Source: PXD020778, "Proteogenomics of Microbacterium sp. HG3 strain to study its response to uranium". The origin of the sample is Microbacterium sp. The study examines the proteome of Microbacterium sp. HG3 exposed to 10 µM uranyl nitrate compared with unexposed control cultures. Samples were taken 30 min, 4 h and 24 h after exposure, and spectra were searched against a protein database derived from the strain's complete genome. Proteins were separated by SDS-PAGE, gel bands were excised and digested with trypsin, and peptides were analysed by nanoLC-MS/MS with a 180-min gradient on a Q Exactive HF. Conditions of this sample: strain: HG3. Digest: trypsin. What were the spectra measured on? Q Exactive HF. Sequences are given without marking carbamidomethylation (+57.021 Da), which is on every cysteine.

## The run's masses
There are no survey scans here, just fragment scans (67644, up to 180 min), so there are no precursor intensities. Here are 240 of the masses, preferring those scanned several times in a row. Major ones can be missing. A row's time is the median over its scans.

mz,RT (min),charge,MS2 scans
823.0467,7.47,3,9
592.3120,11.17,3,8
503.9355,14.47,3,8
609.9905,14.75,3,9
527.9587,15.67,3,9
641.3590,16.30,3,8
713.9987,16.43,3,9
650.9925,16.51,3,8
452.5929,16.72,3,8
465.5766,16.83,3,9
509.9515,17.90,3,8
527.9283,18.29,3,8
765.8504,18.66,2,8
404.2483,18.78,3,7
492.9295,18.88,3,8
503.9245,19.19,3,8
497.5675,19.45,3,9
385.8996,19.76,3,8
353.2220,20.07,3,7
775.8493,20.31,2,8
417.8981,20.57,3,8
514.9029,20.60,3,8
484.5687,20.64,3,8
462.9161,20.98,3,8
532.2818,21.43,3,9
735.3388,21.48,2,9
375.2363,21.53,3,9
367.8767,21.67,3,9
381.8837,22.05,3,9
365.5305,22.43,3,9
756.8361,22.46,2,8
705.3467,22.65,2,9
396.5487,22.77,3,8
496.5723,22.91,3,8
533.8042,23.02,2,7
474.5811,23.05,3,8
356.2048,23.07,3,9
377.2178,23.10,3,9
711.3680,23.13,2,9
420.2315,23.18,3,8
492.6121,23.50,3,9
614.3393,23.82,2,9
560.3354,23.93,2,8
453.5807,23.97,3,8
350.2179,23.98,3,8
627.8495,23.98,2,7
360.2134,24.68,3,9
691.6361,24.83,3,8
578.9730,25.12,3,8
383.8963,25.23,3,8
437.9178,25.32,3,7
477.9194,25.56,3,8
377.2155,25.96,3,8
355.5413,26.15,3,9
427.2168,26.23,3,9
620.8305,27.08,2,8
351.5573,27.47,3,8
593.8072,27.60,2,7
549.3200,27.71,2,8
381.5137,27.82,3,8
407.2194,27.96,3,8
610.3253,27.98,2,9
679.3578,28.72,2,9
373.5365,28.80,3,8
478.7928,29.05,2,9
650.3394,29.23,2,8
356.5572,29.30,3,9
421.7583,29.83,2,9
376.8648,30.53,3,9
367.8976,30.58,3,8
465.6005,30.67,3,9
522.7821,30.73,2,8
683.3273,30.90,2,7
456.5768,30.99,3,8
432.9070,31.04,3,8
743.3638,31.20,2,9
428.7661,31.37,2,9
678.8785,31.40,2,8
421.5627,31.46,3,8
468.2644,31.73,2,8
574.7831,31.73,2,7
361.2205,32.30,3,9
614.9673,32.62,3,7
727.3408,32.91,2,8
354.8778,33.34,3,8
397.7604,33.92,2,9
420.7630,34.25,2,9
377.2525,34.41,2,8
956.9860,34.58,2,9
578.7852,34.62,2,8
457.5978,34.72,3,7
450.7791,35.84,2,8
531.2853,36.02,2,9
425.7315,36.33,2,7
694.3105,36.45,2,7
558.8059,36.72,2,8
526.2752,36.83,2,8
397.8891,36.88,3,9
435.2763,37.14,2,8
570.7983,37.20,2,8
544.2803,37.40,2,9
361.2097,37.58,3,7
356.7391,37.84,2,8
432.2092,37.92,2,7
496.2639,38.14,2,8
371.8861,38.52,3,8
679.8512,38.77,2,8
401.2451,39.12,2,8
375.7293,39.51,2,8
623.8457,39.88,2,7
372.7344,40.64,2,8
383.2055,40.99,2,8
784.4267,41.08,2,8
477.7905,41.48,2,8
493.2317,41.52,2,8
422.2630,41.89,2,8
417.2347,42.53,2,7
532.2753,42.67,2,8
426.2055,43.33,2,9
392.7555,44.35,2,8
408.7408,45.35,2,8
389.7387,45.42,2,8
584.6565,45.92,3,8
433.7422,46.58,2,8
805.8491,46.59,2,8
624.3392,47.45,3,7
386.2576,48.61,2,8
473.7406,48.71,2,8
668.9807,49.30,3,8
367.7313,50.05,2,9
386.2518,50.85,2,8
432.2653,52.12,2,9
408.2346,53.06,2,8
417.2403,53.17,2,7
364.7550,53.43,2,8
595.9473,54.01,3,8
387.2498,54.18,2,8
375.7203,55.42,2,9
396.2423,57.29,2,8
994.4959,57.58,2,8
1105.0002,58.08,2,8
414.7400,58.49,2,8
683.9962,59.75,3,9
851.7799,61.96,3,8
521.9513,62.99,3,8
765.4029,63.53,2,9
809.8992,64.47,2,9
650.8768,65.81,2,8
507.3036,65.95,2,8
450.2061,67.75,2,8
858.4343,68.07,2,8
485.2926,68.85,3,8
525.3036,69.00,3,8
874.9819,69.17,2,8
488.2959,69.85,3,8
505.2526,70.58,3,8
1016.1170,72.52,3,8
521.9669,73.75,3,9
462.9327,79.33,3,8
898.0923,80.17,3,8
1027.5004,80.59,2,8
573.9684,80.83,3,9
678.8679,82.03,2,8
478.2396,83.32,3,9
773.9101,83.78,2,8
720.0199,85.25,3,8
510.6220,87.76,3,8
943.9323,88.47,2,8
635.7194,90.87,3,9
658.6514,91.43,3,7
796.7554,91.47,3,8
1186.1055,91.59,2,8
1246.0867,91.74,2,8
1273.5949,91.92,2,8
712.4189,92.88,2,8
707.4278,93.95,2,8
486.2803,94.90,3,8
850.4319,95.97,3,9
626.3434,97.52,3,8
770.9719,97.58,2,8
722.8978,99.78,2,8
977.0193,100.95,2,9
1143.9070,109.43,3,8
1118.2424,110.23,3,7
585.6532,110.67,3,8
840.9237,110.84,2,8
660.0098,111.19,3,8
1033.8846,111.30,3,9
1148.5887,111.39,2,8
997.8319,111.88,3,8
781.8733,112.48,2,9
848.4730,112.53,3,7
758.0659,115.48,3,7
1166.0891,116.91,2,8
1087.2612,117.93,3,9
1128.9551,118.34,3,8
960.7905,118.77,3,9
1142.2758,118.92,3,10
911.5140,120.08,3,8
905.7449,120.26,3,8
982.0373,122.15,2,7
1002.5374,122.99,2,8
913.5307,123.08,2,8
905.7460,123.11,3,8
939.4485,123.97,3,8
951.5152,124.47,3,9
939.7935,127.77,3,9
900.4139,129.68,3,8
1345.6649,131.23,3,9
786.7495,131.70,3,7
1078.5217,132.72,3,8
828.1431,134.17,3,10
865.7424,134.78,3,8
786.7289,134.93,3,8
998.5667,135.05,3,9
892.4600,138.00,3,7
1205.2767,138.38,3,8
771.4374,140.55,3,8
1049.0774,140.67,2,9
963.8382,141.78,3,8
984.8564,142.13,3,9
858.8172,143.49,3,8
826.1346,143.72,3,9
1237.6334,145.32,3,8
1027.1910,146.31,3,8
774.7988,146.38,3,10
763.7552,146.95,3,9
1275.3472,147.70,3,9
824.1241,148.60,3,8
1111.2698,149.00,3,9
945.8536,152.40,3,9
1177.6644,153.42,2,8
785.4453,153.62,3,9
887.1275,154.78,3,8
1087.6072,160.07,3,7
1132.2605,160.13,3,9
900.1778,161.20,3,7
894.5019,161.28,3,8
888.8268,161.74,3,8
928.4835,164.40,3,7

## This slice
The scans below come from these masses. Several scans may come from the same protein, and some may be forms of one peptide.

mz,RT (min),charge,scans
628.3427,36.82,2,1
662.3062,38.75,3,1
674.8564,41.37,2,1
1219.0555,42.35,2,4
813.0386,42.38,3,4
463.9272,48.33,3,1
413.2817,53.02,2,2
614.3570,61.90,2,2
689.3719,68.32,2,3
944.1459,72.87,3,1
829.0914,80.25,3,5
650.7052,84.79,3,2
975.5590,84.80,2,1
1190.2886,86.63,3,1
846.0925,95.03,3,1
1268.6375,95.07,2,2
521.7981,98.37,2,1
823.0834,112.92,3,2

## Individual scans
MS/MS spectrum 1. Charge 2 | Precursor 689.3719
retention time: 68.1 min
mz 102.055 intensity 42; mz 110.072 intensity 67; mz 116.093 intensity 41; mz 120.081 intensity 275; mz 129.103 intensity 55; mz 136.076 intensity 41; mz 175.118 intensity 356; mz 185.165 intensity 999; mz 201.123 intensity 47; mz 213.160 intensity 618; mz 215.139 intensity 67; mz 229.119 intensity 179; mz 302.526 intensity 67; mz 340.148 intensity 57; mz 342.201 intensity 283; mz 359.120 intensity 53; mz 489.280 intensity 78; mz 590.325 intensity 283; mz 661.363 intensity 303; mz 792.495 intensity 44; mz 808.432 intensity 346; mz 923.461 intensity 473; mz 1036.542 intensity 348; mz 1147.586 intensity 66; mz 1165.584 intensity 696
Interpretation: IVELDFATSVQR (99%)
Protein: Acetolactate synthase small subunit (ilvN, A0ACD4B1K7, Microbacterium maritypicum)
Assignments: 102.055 -> imm(E) | 120.081 -> imm(F) | 175.118 -> y1 | 185.165 -> a2 | 201.123 -> int(VE-CO) | 213.160 -> b2 | 229.119 -> int(VE) | 342.201 -> b3 | 489.280 -> y4 | 590.325 -> y5 | 661.363 -> y6 | 808.432 -> y7 | 923.461 -> y8 | 1036.542 -> y9 | 1165.584 -> y10

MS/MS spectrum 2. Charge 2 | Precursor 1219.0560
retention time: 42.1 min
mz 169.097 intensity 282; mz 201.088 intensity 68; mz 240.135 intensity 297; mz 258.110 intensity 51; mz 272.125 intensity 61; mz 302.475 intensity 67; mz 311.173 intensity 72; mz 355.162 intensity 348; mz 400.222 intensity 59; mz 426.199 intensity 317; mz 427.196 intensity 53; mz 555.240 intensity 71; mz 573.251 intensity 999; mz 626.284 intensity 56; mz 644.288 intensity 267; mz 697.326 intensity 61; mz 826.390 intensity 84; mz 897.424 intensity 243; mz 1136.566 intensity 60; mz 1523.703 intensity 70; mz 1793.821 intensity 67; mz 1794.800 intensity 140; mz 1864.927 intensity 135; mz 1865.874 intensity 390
Interpretation: KAEAPAEEAPAAADAEAAEAPAADAE (90%)
Assignments: 169.097 -> int(AP) | 201.088 -> y2-H2O | 240.135 -> int(APA) | 258.110 -> int(AAD) | 272.125 -> int(AEA) | 311.173 -> b3-H2O | 355.162 -> int(PAAD) | 400.222 -> b4 | 426.199 -> int(PAAAD) | 555.240 -> y6-H2O | 573.251 -> y6 | 626.284 -> y7-H2O | 644.288 -> y7 | 697.326 -> b15^2 | 826.390 -> b8 | 897.424 -> b9 | 1136.566 -> b12 | 1793.821 -> b19

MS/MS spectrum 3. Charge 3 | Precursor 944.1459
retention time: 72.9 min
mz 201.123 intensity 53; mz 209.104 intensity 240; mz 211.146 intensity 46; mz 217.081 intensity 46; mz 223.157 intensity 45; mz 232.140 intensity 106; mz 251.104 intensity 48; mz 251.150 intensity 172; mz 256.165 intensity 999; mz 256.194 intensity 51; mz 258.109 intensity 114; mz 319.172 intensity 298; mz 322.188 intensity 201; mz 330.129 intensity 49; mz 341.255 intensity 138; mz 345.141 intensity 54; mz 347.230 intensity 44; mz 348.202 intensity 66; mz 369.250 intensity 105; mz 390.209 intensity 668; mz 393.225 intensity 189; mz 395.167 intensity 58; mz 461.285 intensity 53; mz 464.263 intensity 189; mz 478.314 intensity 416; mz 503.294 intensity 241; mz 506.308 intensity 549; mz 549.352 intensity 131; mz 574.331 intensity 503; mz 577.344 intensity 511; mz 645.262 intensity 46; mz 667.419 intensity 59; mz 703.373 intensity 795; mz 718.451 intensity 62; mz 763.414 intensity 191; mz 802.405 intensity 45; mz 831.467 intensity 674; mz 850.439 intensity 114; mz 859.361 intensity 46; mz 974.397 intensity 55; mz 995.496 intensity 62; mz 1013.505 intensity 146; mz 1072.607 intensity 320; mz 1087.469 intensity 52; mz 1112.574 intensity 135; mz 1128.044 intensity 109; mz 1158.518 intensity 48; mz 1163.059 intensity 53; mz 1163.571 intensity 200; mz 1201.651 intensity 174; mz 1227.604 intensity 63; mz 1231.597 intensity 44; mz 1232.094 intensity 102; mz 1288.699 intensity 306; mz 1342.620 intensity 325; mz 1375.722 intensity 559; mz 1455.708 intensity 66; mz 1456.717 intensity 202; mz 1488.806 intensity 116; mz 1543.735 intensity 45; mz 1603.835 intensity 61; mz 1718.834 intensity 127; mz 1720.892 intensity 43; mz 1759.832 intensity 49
Interpretation: IAALHAGESYVDDISSEQLKEAIASGR (99%)
Assignments: 201.123 -> int(IS) | 209.104 -> int(HA) | 217.081 -> int(ES) | 223.157 -> int(LH-CO) | 232.140 -> y2 | 251.104 -> int(SY) | 251.150 -> int(LH) | 256.165 -> b3 | 258.109 -> int(EQ) | 319.172 -> y3 | 322.188 -> int(ALH) | 330.129 -> int(VDD) | 341.255 -> a4 | 345.141 -> int(SEQ) | 369.250 -> b4 | 390.209 -> y4 | 393.225 -> int(AALH) | 395.167 -> int(HAGE) | 464.263 -> y9-NH3^2 | 478.314 -> a5 | 503.294 -> y5 | 506.308 -> b5 | 549.352 -> a6 | 574.331 -> y6 | 577.344 -> b6 | 703.373 -> y7 | 763.414 -> b8 | 831.467 -> y8 | 850.439 -> b9 | 995.496 -> b10-H2O | 1013.505 -> b10 | 1072.607 -> y10 | 1112.574 -> b11 | 1163.059 -> y22^2 | 1201.651 -> y11 | 1227.604 -> b12 | 1231.597 -> y23^2 | 1232.094 -> y23^2 iso1 | 1288.699 -> y12 | 1342.620 -> b13 | 1375.722 -> y13 | 1455.708 -> b14 | 1488.806 -> y14 | 1603.835 -> y15 | 1718.834 -> y16

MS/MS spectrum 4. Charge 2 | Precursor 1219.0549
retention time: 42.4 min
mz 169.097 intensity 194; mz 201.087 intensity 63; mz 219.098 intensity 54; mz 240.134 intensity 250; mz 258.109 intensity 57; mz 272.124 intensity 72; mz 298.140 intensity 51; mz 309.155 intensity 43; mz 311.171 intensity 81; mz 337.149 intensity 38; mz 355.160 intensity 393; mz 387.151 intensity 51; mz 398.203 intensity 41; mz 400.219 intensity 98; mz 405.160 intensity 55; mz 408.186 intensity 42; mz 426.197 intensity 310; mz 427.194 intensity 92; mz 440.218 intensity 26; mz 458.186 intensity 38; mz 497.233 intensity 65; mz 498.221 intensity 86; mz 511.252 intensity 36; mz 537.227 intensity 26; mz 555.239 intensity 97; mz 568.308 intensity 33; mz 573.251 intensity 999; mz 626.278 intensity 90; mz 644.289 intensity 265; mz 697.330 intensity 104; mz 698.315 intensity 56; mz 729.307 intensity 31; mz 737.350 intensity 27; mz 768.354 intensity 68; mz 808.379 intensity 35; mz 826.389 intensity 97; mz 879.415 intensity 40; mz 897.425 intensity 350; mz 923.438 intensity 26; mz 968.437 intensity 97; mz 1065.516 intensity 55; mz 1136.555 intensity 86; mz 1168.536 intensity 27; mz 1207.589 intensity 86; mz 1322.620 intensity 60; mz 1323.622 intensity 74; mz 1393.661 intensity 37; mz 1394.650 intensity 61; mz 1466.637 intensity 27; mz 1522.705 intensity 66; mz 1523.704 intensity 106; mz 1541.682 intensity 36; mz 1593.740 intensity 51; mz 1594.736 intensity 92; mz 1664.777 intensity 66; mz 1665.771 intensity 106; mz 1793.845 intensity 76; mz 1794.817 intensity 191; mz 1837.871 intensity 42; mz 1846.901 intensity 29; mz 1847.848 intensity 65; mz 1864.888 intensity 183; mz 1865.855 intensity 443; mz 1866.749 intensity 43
The same precursor as scan 2 and at about the same time. Shared peaks include scan 2's b4, b8, b9, b12, b15^2, y6 and y7.
Interpretation: KAEAPAEEAPAAADAEAAEAPAADAE (99%)
Assignments: 169.097 -> int(AP) | 201.087 -> y2-H2O | 219.098 -> y2 | 240.134 -> int(APA) | 258.109 -> int(AAD) | 272.124 -> int(AEA) | 298.140 -> int(EAP) | 311.171 -> b3-H2O | 355.160 -> int(PAAD) | 387.151 -> y4-H2O | 400.219 -> b4 | 405.160 -> y4 | 426.197 -> int(PAAAD) | 458.186 -> y5-H2O | 497.233 -> int(PAAADA) | 498.221 -> int(PAEEA) | 555.239 -> y6-H2O | 568.308 -> b6 | 573.251 -> y6 | 626.278 -> y7-H2O | 644.289 -> y7 | 697.330 -> b15^2 | 808.379 -> b8-H2O | 826.389 -> b8 | 879.415 -> b9-H2O | 897.425 -> b9 | 1065.516 -> b11 | 1136.555 -> b12 | 1207.589 -> b13 | 1322.620 -> b14 | 1323.622 -> b14 iso1 | 1393.661 -> b15 | 1522.705 -> b16 | 1523.704 -> b16 iso1 | 1593.740 -> b17 | 1594.736 -> b17 iso1 | 1664.777 -> b18 | 1665.771 -> b18 iso1 | 1847.848 -> b20-NH3

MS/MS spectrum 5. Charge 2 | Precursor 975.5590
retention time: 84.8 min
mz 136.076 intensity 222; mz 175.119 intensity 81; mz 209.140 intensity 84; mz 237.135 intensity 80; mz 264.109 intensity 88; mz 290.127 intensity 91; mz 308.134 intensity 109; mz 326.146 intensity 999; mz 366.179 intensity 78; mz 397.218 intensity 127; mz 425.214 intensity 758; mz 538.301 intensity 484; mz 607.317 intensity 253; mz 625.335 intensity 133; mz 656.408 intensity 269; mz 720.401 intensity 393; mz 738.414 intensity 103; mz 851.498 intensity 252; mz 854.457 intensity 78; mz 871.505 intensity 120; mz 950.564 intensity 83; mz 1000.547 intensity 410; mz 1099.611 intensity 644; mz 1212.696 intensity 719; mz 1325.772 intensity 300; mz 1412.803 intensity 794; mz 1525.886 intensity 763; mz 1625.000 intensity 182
Interpretation: STHVLSLLVENTPGLLTR (99%)
Protein: Acetolactate synthase small subunit (ilvN, A0ACD4B1K7, Microbacterium maritypicum)
Assignments: 175.119 -> y1 | 209.140 -> int(HV-CO) | 237.135 -> int(HV) | 308.134 -> b3-H2O | 326.146 -> b3 | 397.218 -> a4 | 425.214 -> b4 | 538.301 -> b5 | 607.317 -> b6-H2O | 625.335 -> b6 | 656.408 -> y6 | 720.401 -> b7-H2O | 738.414 -> b7 | 851.498 -> b8 | 871.505 -> y8 | 950.564 -> b9 | 1000.547 -> y9 | 1099.611 -> y10 | 1212.696 -> y11 | 1325.772 -> y12 | 1412.803 -> y13 | 1525.886 -> y14

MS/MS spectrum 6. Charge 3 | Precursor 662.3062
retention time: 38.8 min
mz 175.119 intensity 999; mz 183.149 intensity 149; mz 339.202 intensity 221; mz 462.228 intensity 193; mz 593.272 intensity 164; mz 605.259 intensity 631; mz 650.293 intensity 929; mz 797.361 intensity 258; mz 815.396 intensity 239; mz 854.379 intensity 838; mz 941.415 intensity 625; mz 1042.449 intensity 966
Interpretation: M[+15.9949]KEEAPLQTSGFGMGTER (99%)
Assignments: 175.119 -> y1 | 339.202 -> int(PLQ) | 462.228 -> y4 | 593.272 -> y5 | 605.259 -> b5 | 650.293 -> y6 | 797.361 -> y7 | 815.396 -> b7 | 854.379 -> y8 | 941.415 -> y9

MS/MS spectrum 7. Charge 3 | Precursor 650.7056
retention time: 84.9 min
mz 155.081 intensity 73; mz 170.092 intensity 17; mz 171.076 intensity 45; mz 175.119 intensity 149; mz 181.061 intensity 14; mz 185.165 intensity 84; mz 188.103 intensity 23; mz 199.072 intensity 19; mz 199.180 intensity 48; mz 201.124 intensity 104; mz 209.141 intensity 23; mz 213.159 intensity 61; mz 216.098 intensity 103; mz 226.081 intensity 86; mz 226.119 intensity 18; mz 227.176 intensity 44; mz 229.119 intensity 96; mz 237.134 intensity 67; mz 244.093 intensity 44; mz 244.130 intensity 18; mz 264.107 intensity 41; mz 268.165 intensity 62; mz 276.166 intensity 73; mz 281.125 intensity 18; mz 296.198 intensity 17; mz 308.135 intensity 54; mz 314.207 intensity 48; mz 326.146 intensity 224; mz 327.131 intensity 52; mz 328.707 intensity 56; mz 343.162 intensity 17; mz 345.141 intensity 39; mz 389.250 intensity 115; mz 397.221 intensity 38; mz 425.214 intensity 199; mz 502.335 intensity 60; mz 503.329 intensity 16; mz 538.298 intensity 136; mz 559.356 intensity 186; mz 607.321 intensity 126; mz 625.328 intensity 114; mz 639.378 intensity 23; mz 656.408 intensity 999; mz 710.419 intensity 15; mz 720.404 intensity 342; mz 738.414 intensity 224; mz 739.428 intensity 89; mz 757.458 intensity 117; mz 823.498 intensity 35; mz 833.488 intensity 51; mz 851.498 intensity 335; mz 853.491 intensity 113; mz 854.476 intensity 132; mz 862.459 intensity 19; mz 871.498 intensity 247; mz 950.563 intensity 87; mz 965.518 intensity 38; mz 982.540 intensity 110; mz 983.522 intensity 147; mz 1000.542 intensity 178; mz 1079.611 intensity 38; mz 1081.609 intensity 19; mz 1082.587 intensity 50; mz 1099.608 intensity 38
Same neutral mass as scan 5, at another charge and at about the same time. The peaks in common include that scan's b7, b8, b9, y1, y6, y8, y9 and y10.
Interpretation: STHVLSLLVENTPGLLTR (99%)
Protein: Acetolactate synthase small subunit (ilvN, A0ACD4B1K7, Microbacterium maritypicum)
Assignments: 155.081 -> int(PG) | 171.076 -> b2-H2O | 175.119 -> y1 | 185.165 -> int(VL-CO) | 188.103 -> int(NT-CO) | 199.180 -> int(LL-CO) | 201.124 -> int(LS) | 209.141 -> int(HV-CO) | 213.159 -> int(VL) | 216.098 -> int(NT) | 226.081 -> int(EN-H2O) | 227.176 -> int(LL) | 229.119 -> int(VE) | 237.134 -> int(HV) | 244.093 -> int(EN) | 268.165 -> int(PGL) | 276.166 -> y2 | 296.198 -> int(LSL-H2O) | 308.135 -> b3-H2O | 314.207 -> int(LSL) | 326.146 -> b3 | 327.131 -> int(ENT-H2O) | 328.707 -> y6^2 | 343.162 -> int(VEN) | 345.141 -> int(ENT) | 389.250 -> y3 | 397.221 -> a4 | 425.214 -> b4 | 502.335 -> y4 | 538.298 -> b5 | 559.356 -> y5 | 607.321 -> b6-H2O | 625.328 -> b6 | 639.378 -> y6-NH3 | 656.408 -> y6 | 710.419 -> a7 | 720.404 -> b7-H2O | 738.414 -> b7 | 757.458 -> y7 | 823.498 -> a8 | 833.488 -> b8-H2O | 851.498 -> b8 | 853.491 -> y8-H2O | 854.476 -> y8-NH3 | 871.498 -> y8 | 950.563 -> b9 | 982.540 -> y9-H2O | 983.522 -> y9-NH3 | 1000.542 -> y9 | 1079.611 -> b10 | 1081.609 -> y10-H2O | 1082.587 -> y10-NH3 | 1099.608 -> y10

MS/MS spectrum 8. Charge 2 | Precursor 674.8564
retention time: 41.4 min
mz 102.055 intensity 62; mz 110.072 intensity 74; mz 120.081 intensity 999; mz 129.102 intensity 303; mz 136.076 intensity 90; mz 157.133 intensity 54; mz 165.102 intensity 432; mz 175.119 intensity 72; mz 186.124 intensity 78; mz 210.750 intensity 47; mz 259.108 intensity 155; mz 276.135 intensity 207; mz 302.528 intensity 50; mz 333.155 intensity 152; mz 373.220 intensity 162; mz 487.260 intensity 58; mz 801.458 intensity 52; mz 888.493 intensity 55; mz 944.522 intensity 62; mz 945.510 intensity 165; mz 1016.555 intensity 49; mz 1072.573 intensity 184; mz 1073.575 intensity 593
Interpretation: FQGAGSSLINPTR with an M+1 precursor (90%)
Protein: Glycoside hydrolase family 3 C-terminal domain-containing protein (NMQ05_02975, A0ACD4B7R6, Microbacterium maritypicum)
Assignments: 120.081 -> imm(F) | 175.119 -> y1 | 259.108 -> b2-NH3 | 276.135 -> b2 | 333.155 -> b3 | 373.220 -> y3 | 487.260 -> y4 | 944.522 -> y9 | 1072.573 -> y11 | 1073.575 -> y11 iso1

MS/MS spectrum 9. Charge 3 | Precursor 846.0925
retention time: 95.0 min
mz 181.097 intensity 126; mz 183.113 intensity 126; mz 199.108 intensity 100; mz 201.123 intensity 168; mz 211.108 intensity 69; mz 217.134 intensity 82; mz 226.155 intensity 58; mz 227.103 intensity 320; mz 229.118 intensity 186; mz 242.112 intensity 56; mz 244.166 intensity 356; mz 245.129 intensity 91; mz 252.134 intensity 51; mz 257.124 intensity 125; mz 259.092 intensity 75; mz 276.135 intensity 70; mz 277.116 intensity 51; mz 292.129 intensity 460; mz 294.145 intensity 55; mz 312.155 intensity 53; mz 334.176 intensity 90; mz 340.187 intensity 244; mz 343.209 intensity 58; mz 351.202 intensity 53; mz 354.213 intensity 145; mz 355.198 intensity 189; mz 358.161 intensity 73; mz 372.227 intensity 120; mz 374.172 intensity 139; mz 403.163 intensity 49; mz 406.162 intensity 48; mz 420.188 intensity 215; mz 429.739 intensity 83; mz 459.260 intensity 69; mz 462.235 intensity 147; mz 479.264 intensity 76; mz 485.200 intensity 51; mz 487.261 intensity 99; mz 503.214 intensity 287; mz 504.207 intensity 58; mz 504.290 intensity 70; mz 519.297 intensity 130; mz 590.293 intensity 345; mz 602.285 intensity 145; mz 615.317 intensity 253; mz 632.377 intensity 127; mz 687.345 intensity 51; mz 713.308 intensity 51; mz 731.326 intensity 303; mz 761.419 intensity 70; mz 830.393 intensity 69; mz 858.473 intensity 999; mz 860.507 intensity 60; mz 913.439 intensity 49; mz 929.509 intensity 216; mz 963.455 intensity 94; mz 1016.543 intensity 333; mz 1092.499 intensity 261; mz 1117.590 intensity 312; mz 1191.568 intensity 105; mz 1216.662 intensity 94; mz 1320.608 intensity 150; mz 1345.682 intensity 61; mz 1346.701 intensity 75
Interpretation: AVYQQPFEEVEVTSAPELFQPK (99%)
Assignments: 183.113 -> int(VT-H2O) | 199.108 -> int(PE-CO) | 201.123 -> int(VT) | 211.108 -> int(EV-H2O) | 217.134 -> int(PF-CO) | 226.155 -> y2-H2O | 227.103 -> int(PE) | 229.118 -> int(EV) | 244.166 -> y2 | 245.129 -> int(PF) | 257.124 -> int(QQ) | 259.092 -> int(EE) | 276.135 -> int(FQ) | 277.116 -> int(FE) | 292.129 -> int(YQ) | 334.176 -> b3 | 340.187 -> int(PEL) | 354.213 -> y3-H2O | 355.198 -> y3-NH3 | 358.161 -> int(EEV) | 372.227 -> y3 | 374.172 -> int(PFE) | 406.162 -> int(FEE) | 420.188 -> int(YQQ) | 429.739 -> y7^2 | 462.235 -> b4 | 503.214 -> int(PFEE) | 519.297 -> y4 | 590.293 -> b5 | 602.285 -> int(PFEEV) | 615.317 -> int(PELFQ) | 632.377 -> y5 | 687.345 -> b6 | 731.326 -> int(PFEEVE) | 761.419 -> y6 | 858.473 -> y7 | 929.509 -> y8 | 963.455 -> b8 | 1016.543 -> y9 | 1092.499 -> b9 | 1117.590 -> y10 | 1191.568 -> b10 | 1216.662 -> y11 | 1320.608 -> b11

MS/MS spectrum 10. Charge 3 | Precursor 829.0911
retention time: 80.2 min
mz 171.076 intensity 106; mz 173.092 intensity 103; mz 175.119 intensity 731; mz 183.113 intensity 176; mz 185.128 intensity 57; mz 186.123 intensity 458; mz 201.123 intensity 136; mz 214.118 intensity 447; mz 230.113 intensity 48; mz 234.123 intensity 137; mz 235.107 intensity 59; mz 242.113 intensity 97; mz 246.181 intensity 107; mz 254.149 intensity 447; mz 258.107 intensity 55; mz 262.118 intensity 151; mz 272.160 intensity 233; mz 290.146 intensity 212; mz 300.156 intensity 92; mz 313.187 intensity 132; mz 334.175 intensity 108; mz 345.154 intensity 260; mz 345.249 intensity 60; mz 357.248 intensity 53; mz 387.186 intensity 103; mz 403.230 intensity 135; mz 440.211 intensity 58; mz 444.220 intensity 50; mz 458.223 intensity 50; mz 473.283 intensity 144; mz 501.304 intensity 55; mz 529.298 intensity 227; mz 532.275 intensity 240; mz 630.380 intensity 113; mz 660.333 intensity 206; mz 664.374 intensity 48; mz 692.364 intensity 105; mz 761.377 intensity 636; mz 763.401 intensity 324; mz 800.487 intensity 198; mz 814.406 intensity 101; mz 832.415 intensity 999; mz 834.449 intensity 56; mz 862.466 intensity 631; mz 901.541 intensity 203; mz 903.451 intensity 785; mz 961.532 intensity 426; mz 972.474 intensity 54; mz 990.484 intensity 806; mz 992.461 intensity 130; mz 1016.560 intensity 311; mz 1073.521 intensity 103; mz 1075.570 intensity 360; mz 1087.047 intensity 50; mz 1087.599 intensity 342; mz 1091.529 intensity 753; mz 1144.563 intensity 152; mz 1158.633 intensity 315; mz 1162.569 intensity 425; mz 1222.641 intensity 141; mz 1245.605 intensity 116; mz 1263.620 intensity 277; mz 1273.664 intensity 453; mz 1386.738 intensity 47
Interpretation: KTEGIYAVVNFTATSAATQELDR (99%)
Assignments: 173.092 -> int(TA) | 175.119 -> y1 | 186.123 -> int(VN-CO) | 214.118 -> int(VN) | 230.113 -> int(TQ) | 234.123 -> int(NF-CO) | 235.107 -> int(YA) | 258.107 -> int(QE) | 262.118 -> int(NF) | 290.146 -> y2 | 300.156 -> int(EGI) | 313.187 -> int(VVN) | 334.175 -> int(GIY) | 403.230 -> y3 | 501.304 -> a5 | 529.298 -> b5 | 532.275 -> y4 | 660.333 -> y5 | 692.364 -> b6 | 761.377 -> y6 | 763.401 -> b7 | 814.406 -> y7-H2O | 832.415 -> y7 | 862.466 -> b8 | 903.451 -> y8 | 961.532 -> b9 | 972.474 -> y9-H2O | 990.484 -> y9 | 1073.521 -> y10-H2O | 1075.570 -> b10 | 1091.529 -> y10 | 1144.563 -> y11-H2O | 1162.569 -> y11 | 1222.641 -> b11 | 1245.605 -> y12-H2O | 1263.620 -> y12

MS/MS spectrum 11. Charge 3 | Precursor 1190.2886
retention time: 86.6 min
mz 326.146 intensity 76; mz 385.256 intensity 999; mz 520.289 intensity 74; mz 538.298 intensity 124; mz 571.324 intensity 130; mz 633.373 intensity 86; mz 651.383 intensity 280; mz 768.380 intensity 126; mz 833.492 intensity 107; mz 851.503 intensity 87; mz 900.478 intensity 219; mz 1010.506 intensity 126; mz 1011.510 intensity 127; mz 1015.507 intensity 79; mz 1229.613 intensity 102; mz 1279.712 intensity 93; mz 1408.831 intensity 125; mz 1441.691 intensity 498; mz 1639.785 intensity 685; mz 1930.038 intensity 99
Interpretation: LVSHTLSIGPVRVPEGSSLPTPDDVDTLDADPLR (90%)
Assignments: 326.146 -> int(SHT) | 385.256 -> y3 | 520.289 -> b5-H2O | 538.298 -> b5 | 571.324 -> y5 | 633.373 -> b6-H2O | 651.383 -> b6 | 833.492 -> b8-H2O | 851.503 -> b8 | 900.478 -> y8 | 1015.507 -> y9 | 1229.613 -> y11 | 1441.691 -> y13 | 1639.785 -> y15

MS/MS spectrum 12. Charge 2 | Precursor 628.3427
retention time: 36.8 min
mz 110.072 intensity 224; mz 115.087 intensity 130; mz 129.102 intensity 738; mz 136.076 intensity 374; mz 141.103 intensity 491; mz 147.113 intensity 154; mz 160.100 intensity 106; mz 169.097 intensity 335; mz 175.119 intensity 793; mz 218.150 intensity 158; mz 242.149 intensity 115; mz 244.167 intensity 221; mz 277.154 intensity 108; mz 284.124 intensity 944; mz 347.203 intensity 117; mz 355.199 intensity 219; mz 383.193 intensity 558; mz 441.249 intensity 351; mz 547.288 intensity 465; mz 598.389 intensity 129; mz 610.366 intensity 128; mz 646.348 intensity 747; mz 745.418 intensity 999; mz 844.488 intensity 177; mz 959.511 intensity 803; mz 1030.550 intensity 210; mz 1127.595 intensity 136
Interpretation: GAPADVVVAETAR (90%)
Protein: PucR family transcriptional regulator (MLI01_06230, A0A4Y4B1X8, Microbacterium maritypicum)
Assignments: 141.103 -> int(AP-CO) | 169.097 -> int(AP) | 175.119 -> y1 | 284.124 -> int(PAD) | 347.203 -> y3 | 383.193 -> int(PADV) | 547.288 -> y5 | 646.348 -> y6 | 745.418 -> y7 | 844.488 -> y8 | 959.511 -> y9 | 1030.550 -> y10 | 1127.595 -> y11

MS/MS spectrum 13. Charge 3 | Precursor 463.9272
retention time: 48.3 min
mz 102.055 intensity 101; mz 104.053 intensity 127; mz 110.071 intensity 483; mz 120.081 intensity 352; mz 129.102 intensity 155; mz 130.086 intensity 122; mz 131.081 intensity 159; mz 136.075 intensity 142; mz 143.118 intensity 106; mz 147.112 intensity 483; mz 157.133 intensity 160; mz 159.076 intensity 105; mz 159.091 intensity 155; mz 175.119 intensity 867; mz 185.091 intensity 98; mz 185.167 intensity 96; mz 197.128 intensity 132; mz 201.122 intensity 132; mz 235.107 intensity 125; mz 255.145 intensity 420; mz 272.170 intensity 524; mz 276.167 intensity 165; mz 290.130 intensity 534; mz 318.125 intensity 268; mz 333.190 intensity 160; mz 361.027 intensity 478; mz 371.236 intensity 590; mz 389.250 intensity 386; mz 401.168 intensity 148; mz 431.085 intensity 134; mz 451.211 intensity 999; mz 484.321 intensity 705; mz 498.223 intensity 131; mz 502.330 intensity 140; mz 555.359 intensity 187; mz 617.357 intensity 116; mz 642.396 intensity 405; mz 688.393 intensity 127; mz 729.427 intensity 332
Interpretation: M[+15.9949]RFPLSSAIVPR (99%)
Assignments: 104.053 -> imm(M) | 120.081 -> imm(F) | 131.081 -> int(SA-CO) | 159.076 -> int(SA) | 175.119 -> y1 | 197.128 -> int(VP) | 201.122 -> int(LS) | 255.145 -> y2-NH3 | 272.170 -> y2 | 371.236 -> y3 | 451.211 -> b3 | 484.321 -> y4 | 555.359 -> y5 | 642.396 -> y6 | 729.427 -> y7

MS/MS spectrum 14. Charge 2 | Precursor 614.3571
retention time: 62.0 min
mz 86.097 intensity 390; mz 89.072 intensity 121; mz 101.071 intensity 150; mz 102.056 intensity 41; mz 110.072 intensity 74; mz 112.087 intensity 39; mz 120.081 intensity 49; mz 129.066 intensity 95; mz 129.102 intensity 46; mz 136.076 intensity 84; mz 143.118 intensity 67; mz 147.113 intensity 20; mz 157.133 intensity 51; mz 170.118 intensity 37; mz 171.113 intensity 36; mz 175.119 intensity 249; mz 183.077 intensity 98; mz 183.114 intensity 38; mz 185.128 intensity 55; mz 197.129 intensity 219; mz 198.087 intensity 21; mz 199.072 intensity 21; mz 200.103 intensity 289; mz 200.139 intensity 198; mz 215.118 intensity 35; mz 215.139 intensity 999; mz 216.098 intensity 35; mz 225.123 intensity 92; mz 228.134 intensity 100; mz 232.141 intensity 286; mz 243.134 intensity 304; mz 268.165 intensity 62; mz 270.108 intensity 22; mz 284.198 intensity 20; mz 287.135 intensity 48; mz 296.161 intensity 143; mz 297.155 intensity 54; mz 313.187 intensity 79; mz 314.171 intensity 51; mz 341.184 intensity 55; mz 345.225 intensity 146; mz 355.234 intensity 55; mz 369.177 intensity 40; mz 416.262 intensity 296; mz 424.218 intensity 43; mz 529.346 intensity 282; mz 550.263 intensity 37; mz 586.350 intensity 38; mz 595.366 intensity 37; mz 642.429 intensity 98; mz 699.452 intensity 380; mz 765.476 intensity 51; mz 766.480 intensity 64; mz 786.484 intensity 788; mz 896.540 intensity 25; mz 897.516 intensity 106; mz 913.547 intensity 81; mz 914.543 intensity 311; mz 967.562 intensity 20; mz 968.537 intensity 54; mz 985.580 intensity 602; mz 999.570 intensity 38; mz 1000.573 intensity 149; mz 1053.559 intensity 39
Interpretation: EIAQSGLLAIGR (99%)
Protein: Acetolactate synthase small subunit (ilvN, A0ACD4B1K7, Microbacterium maritypicum)
Assignments: 86.097 -> imm(L/I) | 101.071 -> imm(Q) | 102.056 -> a1 | 112.087 -> imm(R-NH3) | 143.118 -> int(GL-CO) | 157.133 -> int(IA-CO) | 171.113 -> int(GL) | 175.119 -> y1 | 185.128 -> int(IA) | 198.087 -> int(QS-H2O) | 200.103 -> int(AQ) | 215.139 -> a2 | 216.098 -> int(QS) | 225.123 -> b2-H2O | 232.141 -> y2 | 243.134 -> b2 | 284.198 -> int(GLL) | 287.135 -> int(AQS) | 296.161 -> b3-H2O | 313.187 -> int(IAQ) | 314.171 -> b3 | 345.225 -> y3 | 355.234 -> int(GLLA) | 416.262 -> y4 | 424.218 -> b4-H2O | 529.346 -> y5 | 642.429 -> y6 | 699.452 -> y7 | 786.484 -> y8 | 896.540 -> y9-H2O | 897.516 -> y9-NH3 | 914.543 -> y9 | 967.562 -> y10-H2O | 985.580 -> y10

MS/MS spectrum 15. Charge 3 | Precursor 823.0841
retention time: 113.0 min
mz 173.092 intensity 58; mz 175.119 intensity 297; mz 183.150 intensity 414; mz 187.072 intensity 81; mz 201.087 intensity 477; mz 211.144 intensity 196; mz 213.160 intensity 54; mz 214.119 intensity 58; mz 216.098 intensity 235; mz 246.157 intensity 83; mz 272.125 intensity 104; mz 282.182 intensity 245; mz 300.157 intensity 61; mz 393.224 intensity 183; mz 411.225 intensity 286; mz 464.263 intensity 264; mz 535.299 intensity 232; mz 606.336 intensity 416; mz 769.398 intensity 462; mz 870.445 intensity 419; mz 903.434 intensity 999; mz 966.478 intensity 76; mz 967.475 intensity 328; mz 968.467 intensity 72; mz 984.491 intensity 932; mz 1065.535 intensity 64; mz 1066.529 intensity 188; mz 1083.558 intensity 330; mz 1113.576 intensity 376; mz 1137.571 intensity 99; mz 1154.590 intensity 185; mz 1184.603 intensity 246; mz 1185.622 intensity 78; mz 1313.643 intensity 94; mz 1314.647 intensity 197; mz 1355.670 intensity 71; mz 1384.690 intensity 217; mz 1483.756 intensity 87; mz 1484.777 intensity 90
Interpretation: DALDRFGGAPIAEAVNTYAAAFAR (99%)
Assignments: 173.092 -> int(AE-CO) | 175.119 -> y1 | 183.150 -> int(PI-CO) | 187.072 -> b2 | 201.087 -> int(AE) | 211.144 -> int(PI) | 214.119 -> int(VN) | 216.098 -> int(NT) | 246.157 -> y2 | 272.125 -> int(AEA) | 282.182 -> int(API) | 300.157 -> b3 | 393.224 -> y3 | 411.225 -> int(PIAE) | 464.263 -> y4 | 535.299 -> y5 | 606.336 -> y6 | 769.398 -> y7 | 870.445 -> y8 | 903.434 -> b9 | 966.478 -> y9-H2O | 967.475 -> y9-NH3 | 984.491 -> y9 | 1065.535 -> y10-H2O | 1066.529 -> y10-NH3 | 1083.558 -> y10 | 1113.576 -> b11 | 1137.571 -> y11-NH3 | 1154.590 -> y11 | 1184.603 -> b12 | 1313.643 -> b13 | 1384.690 -> b14 | 1483.756 -> b15

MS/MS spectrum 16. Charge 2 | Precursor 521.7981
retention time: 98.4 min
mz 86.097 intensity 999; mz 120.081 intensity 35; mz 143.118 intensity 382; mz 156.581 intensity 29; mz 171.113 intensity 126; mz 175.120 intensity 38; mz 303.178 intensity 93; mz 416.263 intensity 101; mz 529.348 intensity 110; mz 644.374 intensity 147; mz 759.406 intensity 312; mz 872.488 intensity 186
Interpretation: GLIDDLLGAR (99%)
Protein: PucR family transcriptional regulator (MLI01_06230, A0A4Y4B1X8, Microbacterium maritypicum)
Assignments: 86.097 -> imm(L/I) | 143.118 -> a2 | 171.113 -> b2 | 175.120 -> y1 | 303.178 -> y3 | 416.263 -> y4 | 529.348 -> y5 | 644.374 -> y6 | 759.406 -> y7 | 872.488 -> y8

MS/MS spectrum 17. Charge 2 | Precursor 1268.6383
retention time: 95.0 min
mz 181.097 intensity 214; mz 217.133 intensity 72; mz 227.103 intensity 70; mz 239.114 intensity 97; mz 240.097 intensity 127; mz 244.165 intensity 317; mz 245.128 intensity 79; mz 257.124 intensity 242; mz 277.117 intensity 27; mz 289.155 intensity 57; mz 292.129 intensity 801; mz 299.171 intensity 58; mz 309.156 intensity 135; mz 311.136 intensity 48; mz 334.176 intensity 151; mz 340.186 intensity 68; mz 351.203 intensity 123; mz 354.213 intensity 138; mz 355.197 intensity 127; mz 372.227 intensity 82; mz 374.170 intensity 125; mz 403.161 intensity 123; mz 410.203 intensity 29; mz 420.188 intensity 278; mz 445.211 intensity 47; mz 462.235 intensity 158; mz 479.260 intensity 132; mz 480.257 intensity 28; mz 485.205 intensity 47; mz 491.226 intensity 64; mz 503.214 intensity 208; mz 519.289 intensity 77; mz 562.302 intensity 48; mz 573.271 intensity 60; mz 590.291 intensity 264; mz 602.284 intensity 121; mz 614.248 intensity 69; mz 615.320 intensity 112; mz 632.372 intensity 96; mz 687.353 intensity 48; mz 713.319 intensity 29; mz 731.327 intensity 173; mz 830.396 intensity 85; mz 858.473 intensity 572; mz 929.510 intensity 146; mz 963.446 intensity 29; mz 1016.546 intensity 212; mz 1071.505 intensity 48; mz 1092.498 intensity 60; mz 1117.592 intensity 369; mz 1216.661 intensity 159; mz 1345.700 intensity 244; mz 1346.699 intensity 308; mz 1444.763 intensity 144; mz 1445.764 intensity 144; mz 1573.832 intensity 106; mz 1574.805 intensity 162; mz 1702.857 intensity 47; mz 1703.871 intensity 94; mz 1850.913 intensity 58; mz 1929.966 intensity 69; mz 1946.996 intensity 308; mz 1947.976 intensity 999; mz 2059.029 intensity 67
The same neutral mass as scan 9, at another charge and at about the same time. The peaks in common include that scan's y3, y4, y5, y7, y8, y9, y10 and y11.
Interpretation: AVYQQPFEEVEVTSAPELFQPK (99%)
Assignments: 244.165 -> y2 | 334.176 -> b3 | 340.186 -> int(PEL) | 354.213 -> y3-H2O | 355.197 -> y3-NH3 | 372.227 -> y3 | 374.170 -> int(PFE) | 420.188 -> int(YQQ) | 445.211 -> b4-NH3 | 462.235 -> b4 | 503.214 -> int(PFEE) | 519.289 -> y4 | 562.302 -> a5 | 573.271 -> b5-NH3 | 590.291 -> b5 | 602.284 -> int(PFEEV) | 632.372 -> y5 | 687.353 -> b6 | 731.327 -> int(PFEEVE) | 858.473 -> y7 | 929.510 -> y8 | 963.446 -> b8 | 1016.546 -> y9 | 1092.498 -> b9 | 1117.592 -> y10 | 1216.661 -> y11 | 1345.700 -> y12 | 1346.699 -> y12 iso1 | 1444.763 -> y13 | 1445.764 -> y13 iso1 | 1573.832 -> y14 | 1702.857 -> y15 | 1703.871 -> y15 iso1 | 1929.966 -> y17-NH3 | 1946.996 -> y17

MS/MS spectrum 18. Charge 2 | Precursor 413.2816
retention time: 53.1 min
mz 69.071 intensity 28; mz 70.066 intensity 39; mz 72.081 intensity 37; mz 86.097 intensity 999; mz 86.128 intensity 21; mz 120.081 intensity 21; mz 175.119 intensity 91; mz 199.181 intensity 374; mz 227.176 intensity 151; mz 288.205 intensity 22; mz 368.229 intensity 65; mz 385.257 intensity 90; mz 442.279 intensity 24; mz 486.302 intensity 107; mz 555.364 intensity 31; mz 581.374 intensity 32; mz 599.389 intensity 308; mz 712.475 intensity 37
Interpretation: ILLTPLR (99%)
Assignments: 70.066 -> imm(P) | 86.097 -> imm(L/I) | 175.119 -> y1 | 199.181 -> a2 | 227.176 -> b2 | 288.205 -> y2 | 368.229 -> y3-NH3 | 385.257 -> y3 | 486.302 -> y4 | 581.374 -> y5-H2O | 599.389 -> y5 | 712.475 -> y6

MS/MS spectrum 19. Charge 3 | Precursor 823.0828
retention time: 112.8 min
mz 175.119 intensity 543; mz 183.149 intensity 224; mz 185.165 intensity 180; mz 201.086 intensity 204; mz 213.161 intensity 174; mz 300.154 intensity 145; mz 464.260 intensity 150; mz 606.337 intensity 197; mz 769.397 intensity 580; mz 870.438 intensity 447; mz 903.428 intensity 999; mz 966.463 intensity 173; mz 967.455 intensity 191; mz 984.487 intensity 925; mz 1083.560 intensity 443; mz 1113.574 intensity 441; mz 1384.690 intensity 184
The same precursor as scan 15 and at about the same time. The peaks in common include scan 15's b14, y1, y4, y6, y7, y8, y9 and y10.
Interpretation: DALDRFGGAPIAEAVNTYAAAFAR (90%)
Assignments: 175.119 -> y1 | 201.086 -> int(AE) | 300.154 -> b3 | 464.260 -> y4 | 606.337 -> y6 | 769.397 -> y7 | 870.438 -> y8 | 903.428 -> b9 | 966.463 -> y9-H2O | 967.455 -> y9-NH3 | 984.487 -> y9 | 1083.560 -> y10 | 1113.574 -> b11 | 1384.690 -> b14

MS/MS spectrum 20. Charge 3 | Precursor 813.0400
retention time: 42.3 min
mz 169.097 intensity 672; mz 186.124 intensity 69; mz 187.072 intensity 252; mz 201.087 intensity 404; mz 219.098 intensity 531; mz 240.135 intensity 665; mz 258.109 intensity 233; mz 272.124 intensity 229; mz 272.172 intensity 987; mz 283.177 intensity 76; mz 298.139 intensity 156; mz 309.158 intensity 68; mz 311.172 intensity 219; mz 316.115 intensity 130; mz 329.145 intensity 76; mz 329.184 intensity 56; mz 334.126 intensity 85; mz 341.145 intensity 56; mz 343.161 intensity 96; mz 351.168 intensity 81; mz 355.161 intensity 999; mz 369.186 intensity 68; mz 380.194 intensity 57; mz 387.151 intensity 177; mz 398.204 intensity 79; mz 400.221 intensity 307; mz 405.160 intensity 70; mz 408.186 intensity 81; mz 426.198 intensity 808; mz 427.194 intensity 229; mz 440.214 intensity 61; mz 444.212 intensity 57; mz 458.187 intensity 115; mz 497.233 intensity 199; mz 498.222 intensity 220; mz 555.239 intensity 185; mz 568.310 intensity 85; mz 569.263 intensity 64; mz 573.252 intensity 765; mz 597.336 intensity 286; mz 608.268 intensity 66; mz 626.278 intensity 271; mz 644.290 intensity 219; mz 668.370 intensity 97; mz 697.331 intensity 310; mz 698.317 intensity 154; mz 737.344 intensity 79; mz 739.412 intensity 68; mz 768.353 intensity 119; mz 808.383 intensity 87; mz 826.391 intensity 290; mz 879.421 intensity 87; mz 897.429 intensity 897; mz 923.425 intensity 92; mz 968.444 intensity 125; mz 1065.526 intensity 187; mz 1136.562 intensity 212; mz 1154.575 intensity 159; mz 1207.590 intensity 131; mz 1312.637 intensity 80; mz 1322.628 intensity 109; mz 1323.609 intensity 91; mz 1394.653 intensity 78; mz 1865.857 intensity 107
Same neutral mass as scan 2, in a different charge state and at about the same time. The peaks in common include that scan's b4, b8, b9, b12, b15^2, y6 and y7.
Interpretation: KAEAPAEEAPAAADAEAAEAPAADAE (99%)
Assignments: 169.097 -> int(AP) | 187.072 -> int(AD) | 201.087 -> y2-H2O | 219.098 -> y2 | 240.135 -> b5-H2O^2 | 258.109 -> int(AAD) | 272.124 -> int(AEA) | 298.139 -> int(EAP) | 311.172 -> b3-H2O | 316.115 -> y3-H2O | 329.145 -> int(AAAD) | 329.184 -> b3 | 334.126 -> y3 | 343.161 -> int(AEAA) | 355.161 -> int(PAAD) | 387.151 -> y4-H2O | 400.221 -> b4 | 405.160 -> y4 | 426.198 -> int(PAAAD) | 440.214 -> b9-H2O^2 | 458.187 -> y5-H2O | 497.233 -> int(PAAADA) | 498.222 -> int(PAEEA) | 555.239 -> y6-H2O | 568.310 -> b6 | 573.252 -> y6 | 626.278 -> y7-H2O | 644.290 -> y7 | 697.331 -> b15^2 | 808.383 -> b8-H2O | 826.391 -> b8 | 879.421 -> b9-H2O | 897.429 -> b9 | 1065.526 -> b11 | 1136.562 -> b12 | 1207.590 -> b13 | 1322.628 -> b14

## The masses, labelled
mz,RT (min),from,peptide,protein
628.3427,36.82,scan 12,GAPADVVVAETAR,PucR family transcriptional regulator (A0A4Y4B1X8)
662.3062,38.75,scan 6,M[+15.9949]KEEAPLQTSGFGMGTER,-
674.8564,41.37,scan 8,FQGAGSSLINPTR with an M+1 precursor,Glycoside hydrolase family 3 C-terminal domain-containing protein (A0ACD4B7R6)
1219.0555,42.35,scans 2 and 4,KAEAPAEEAPAAADAEAAEAPAADAE,-
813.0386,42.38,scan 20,KAEAPAEEAPAAADAEAAEAPAADAE,-
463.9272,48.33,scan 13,M[+15.9949]RFPLSSAIVPR,-
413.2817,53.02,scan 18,ILLTPLR,-
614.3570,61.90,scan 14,EIAQSGLLAIGR,ilvN
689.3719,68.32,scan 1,IVELDFATSVQR,ilvN
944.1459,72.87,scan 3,IAALHAGESYVDDISSEQLKEAIASGR,-
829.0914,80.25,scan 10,KTEGIYAVVNFTATSAATQELDR,-
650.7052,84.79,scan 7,STHVLSLLVENTPGLLTR,ilvN
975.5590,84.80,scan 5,STHVLSLLVENTPGLLTR,ilvN
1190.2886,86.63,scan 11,LVSHTLSIGPVRVPEGSSLPTPDDVDTLDADPLR,-
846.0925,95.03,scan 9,AVYQQPFEEVEVTSAPELFQPK,-
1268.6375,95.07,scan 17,AVYQQPFEEVEVTSAPELFQPK,-
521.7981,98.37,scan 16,GLIDDLLGAR,PucR family transcriptional regulator (A0A4Y4B1X8)
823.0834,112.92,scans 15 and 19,DALDRFGGAPIAEAVNTYAAAFAR,-

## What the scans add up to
- Scans 1, 5, 7 and 14: 3 peptides of Acetolactate synthase small subunit (ilvN, A0ACD4B1K7, Microbacterium maritypicum). These scans cover residues 2-19, 74-85 and 146-157 of its 169 residues.
- Scans 12 and 16: 2 peptides of PucR family transcriptional regulator (MLI01_06230, A0A4Y4B1X8, Microbacterium maritypicum). These scans cover residues 172-184 and 277-286 of its 513 residues.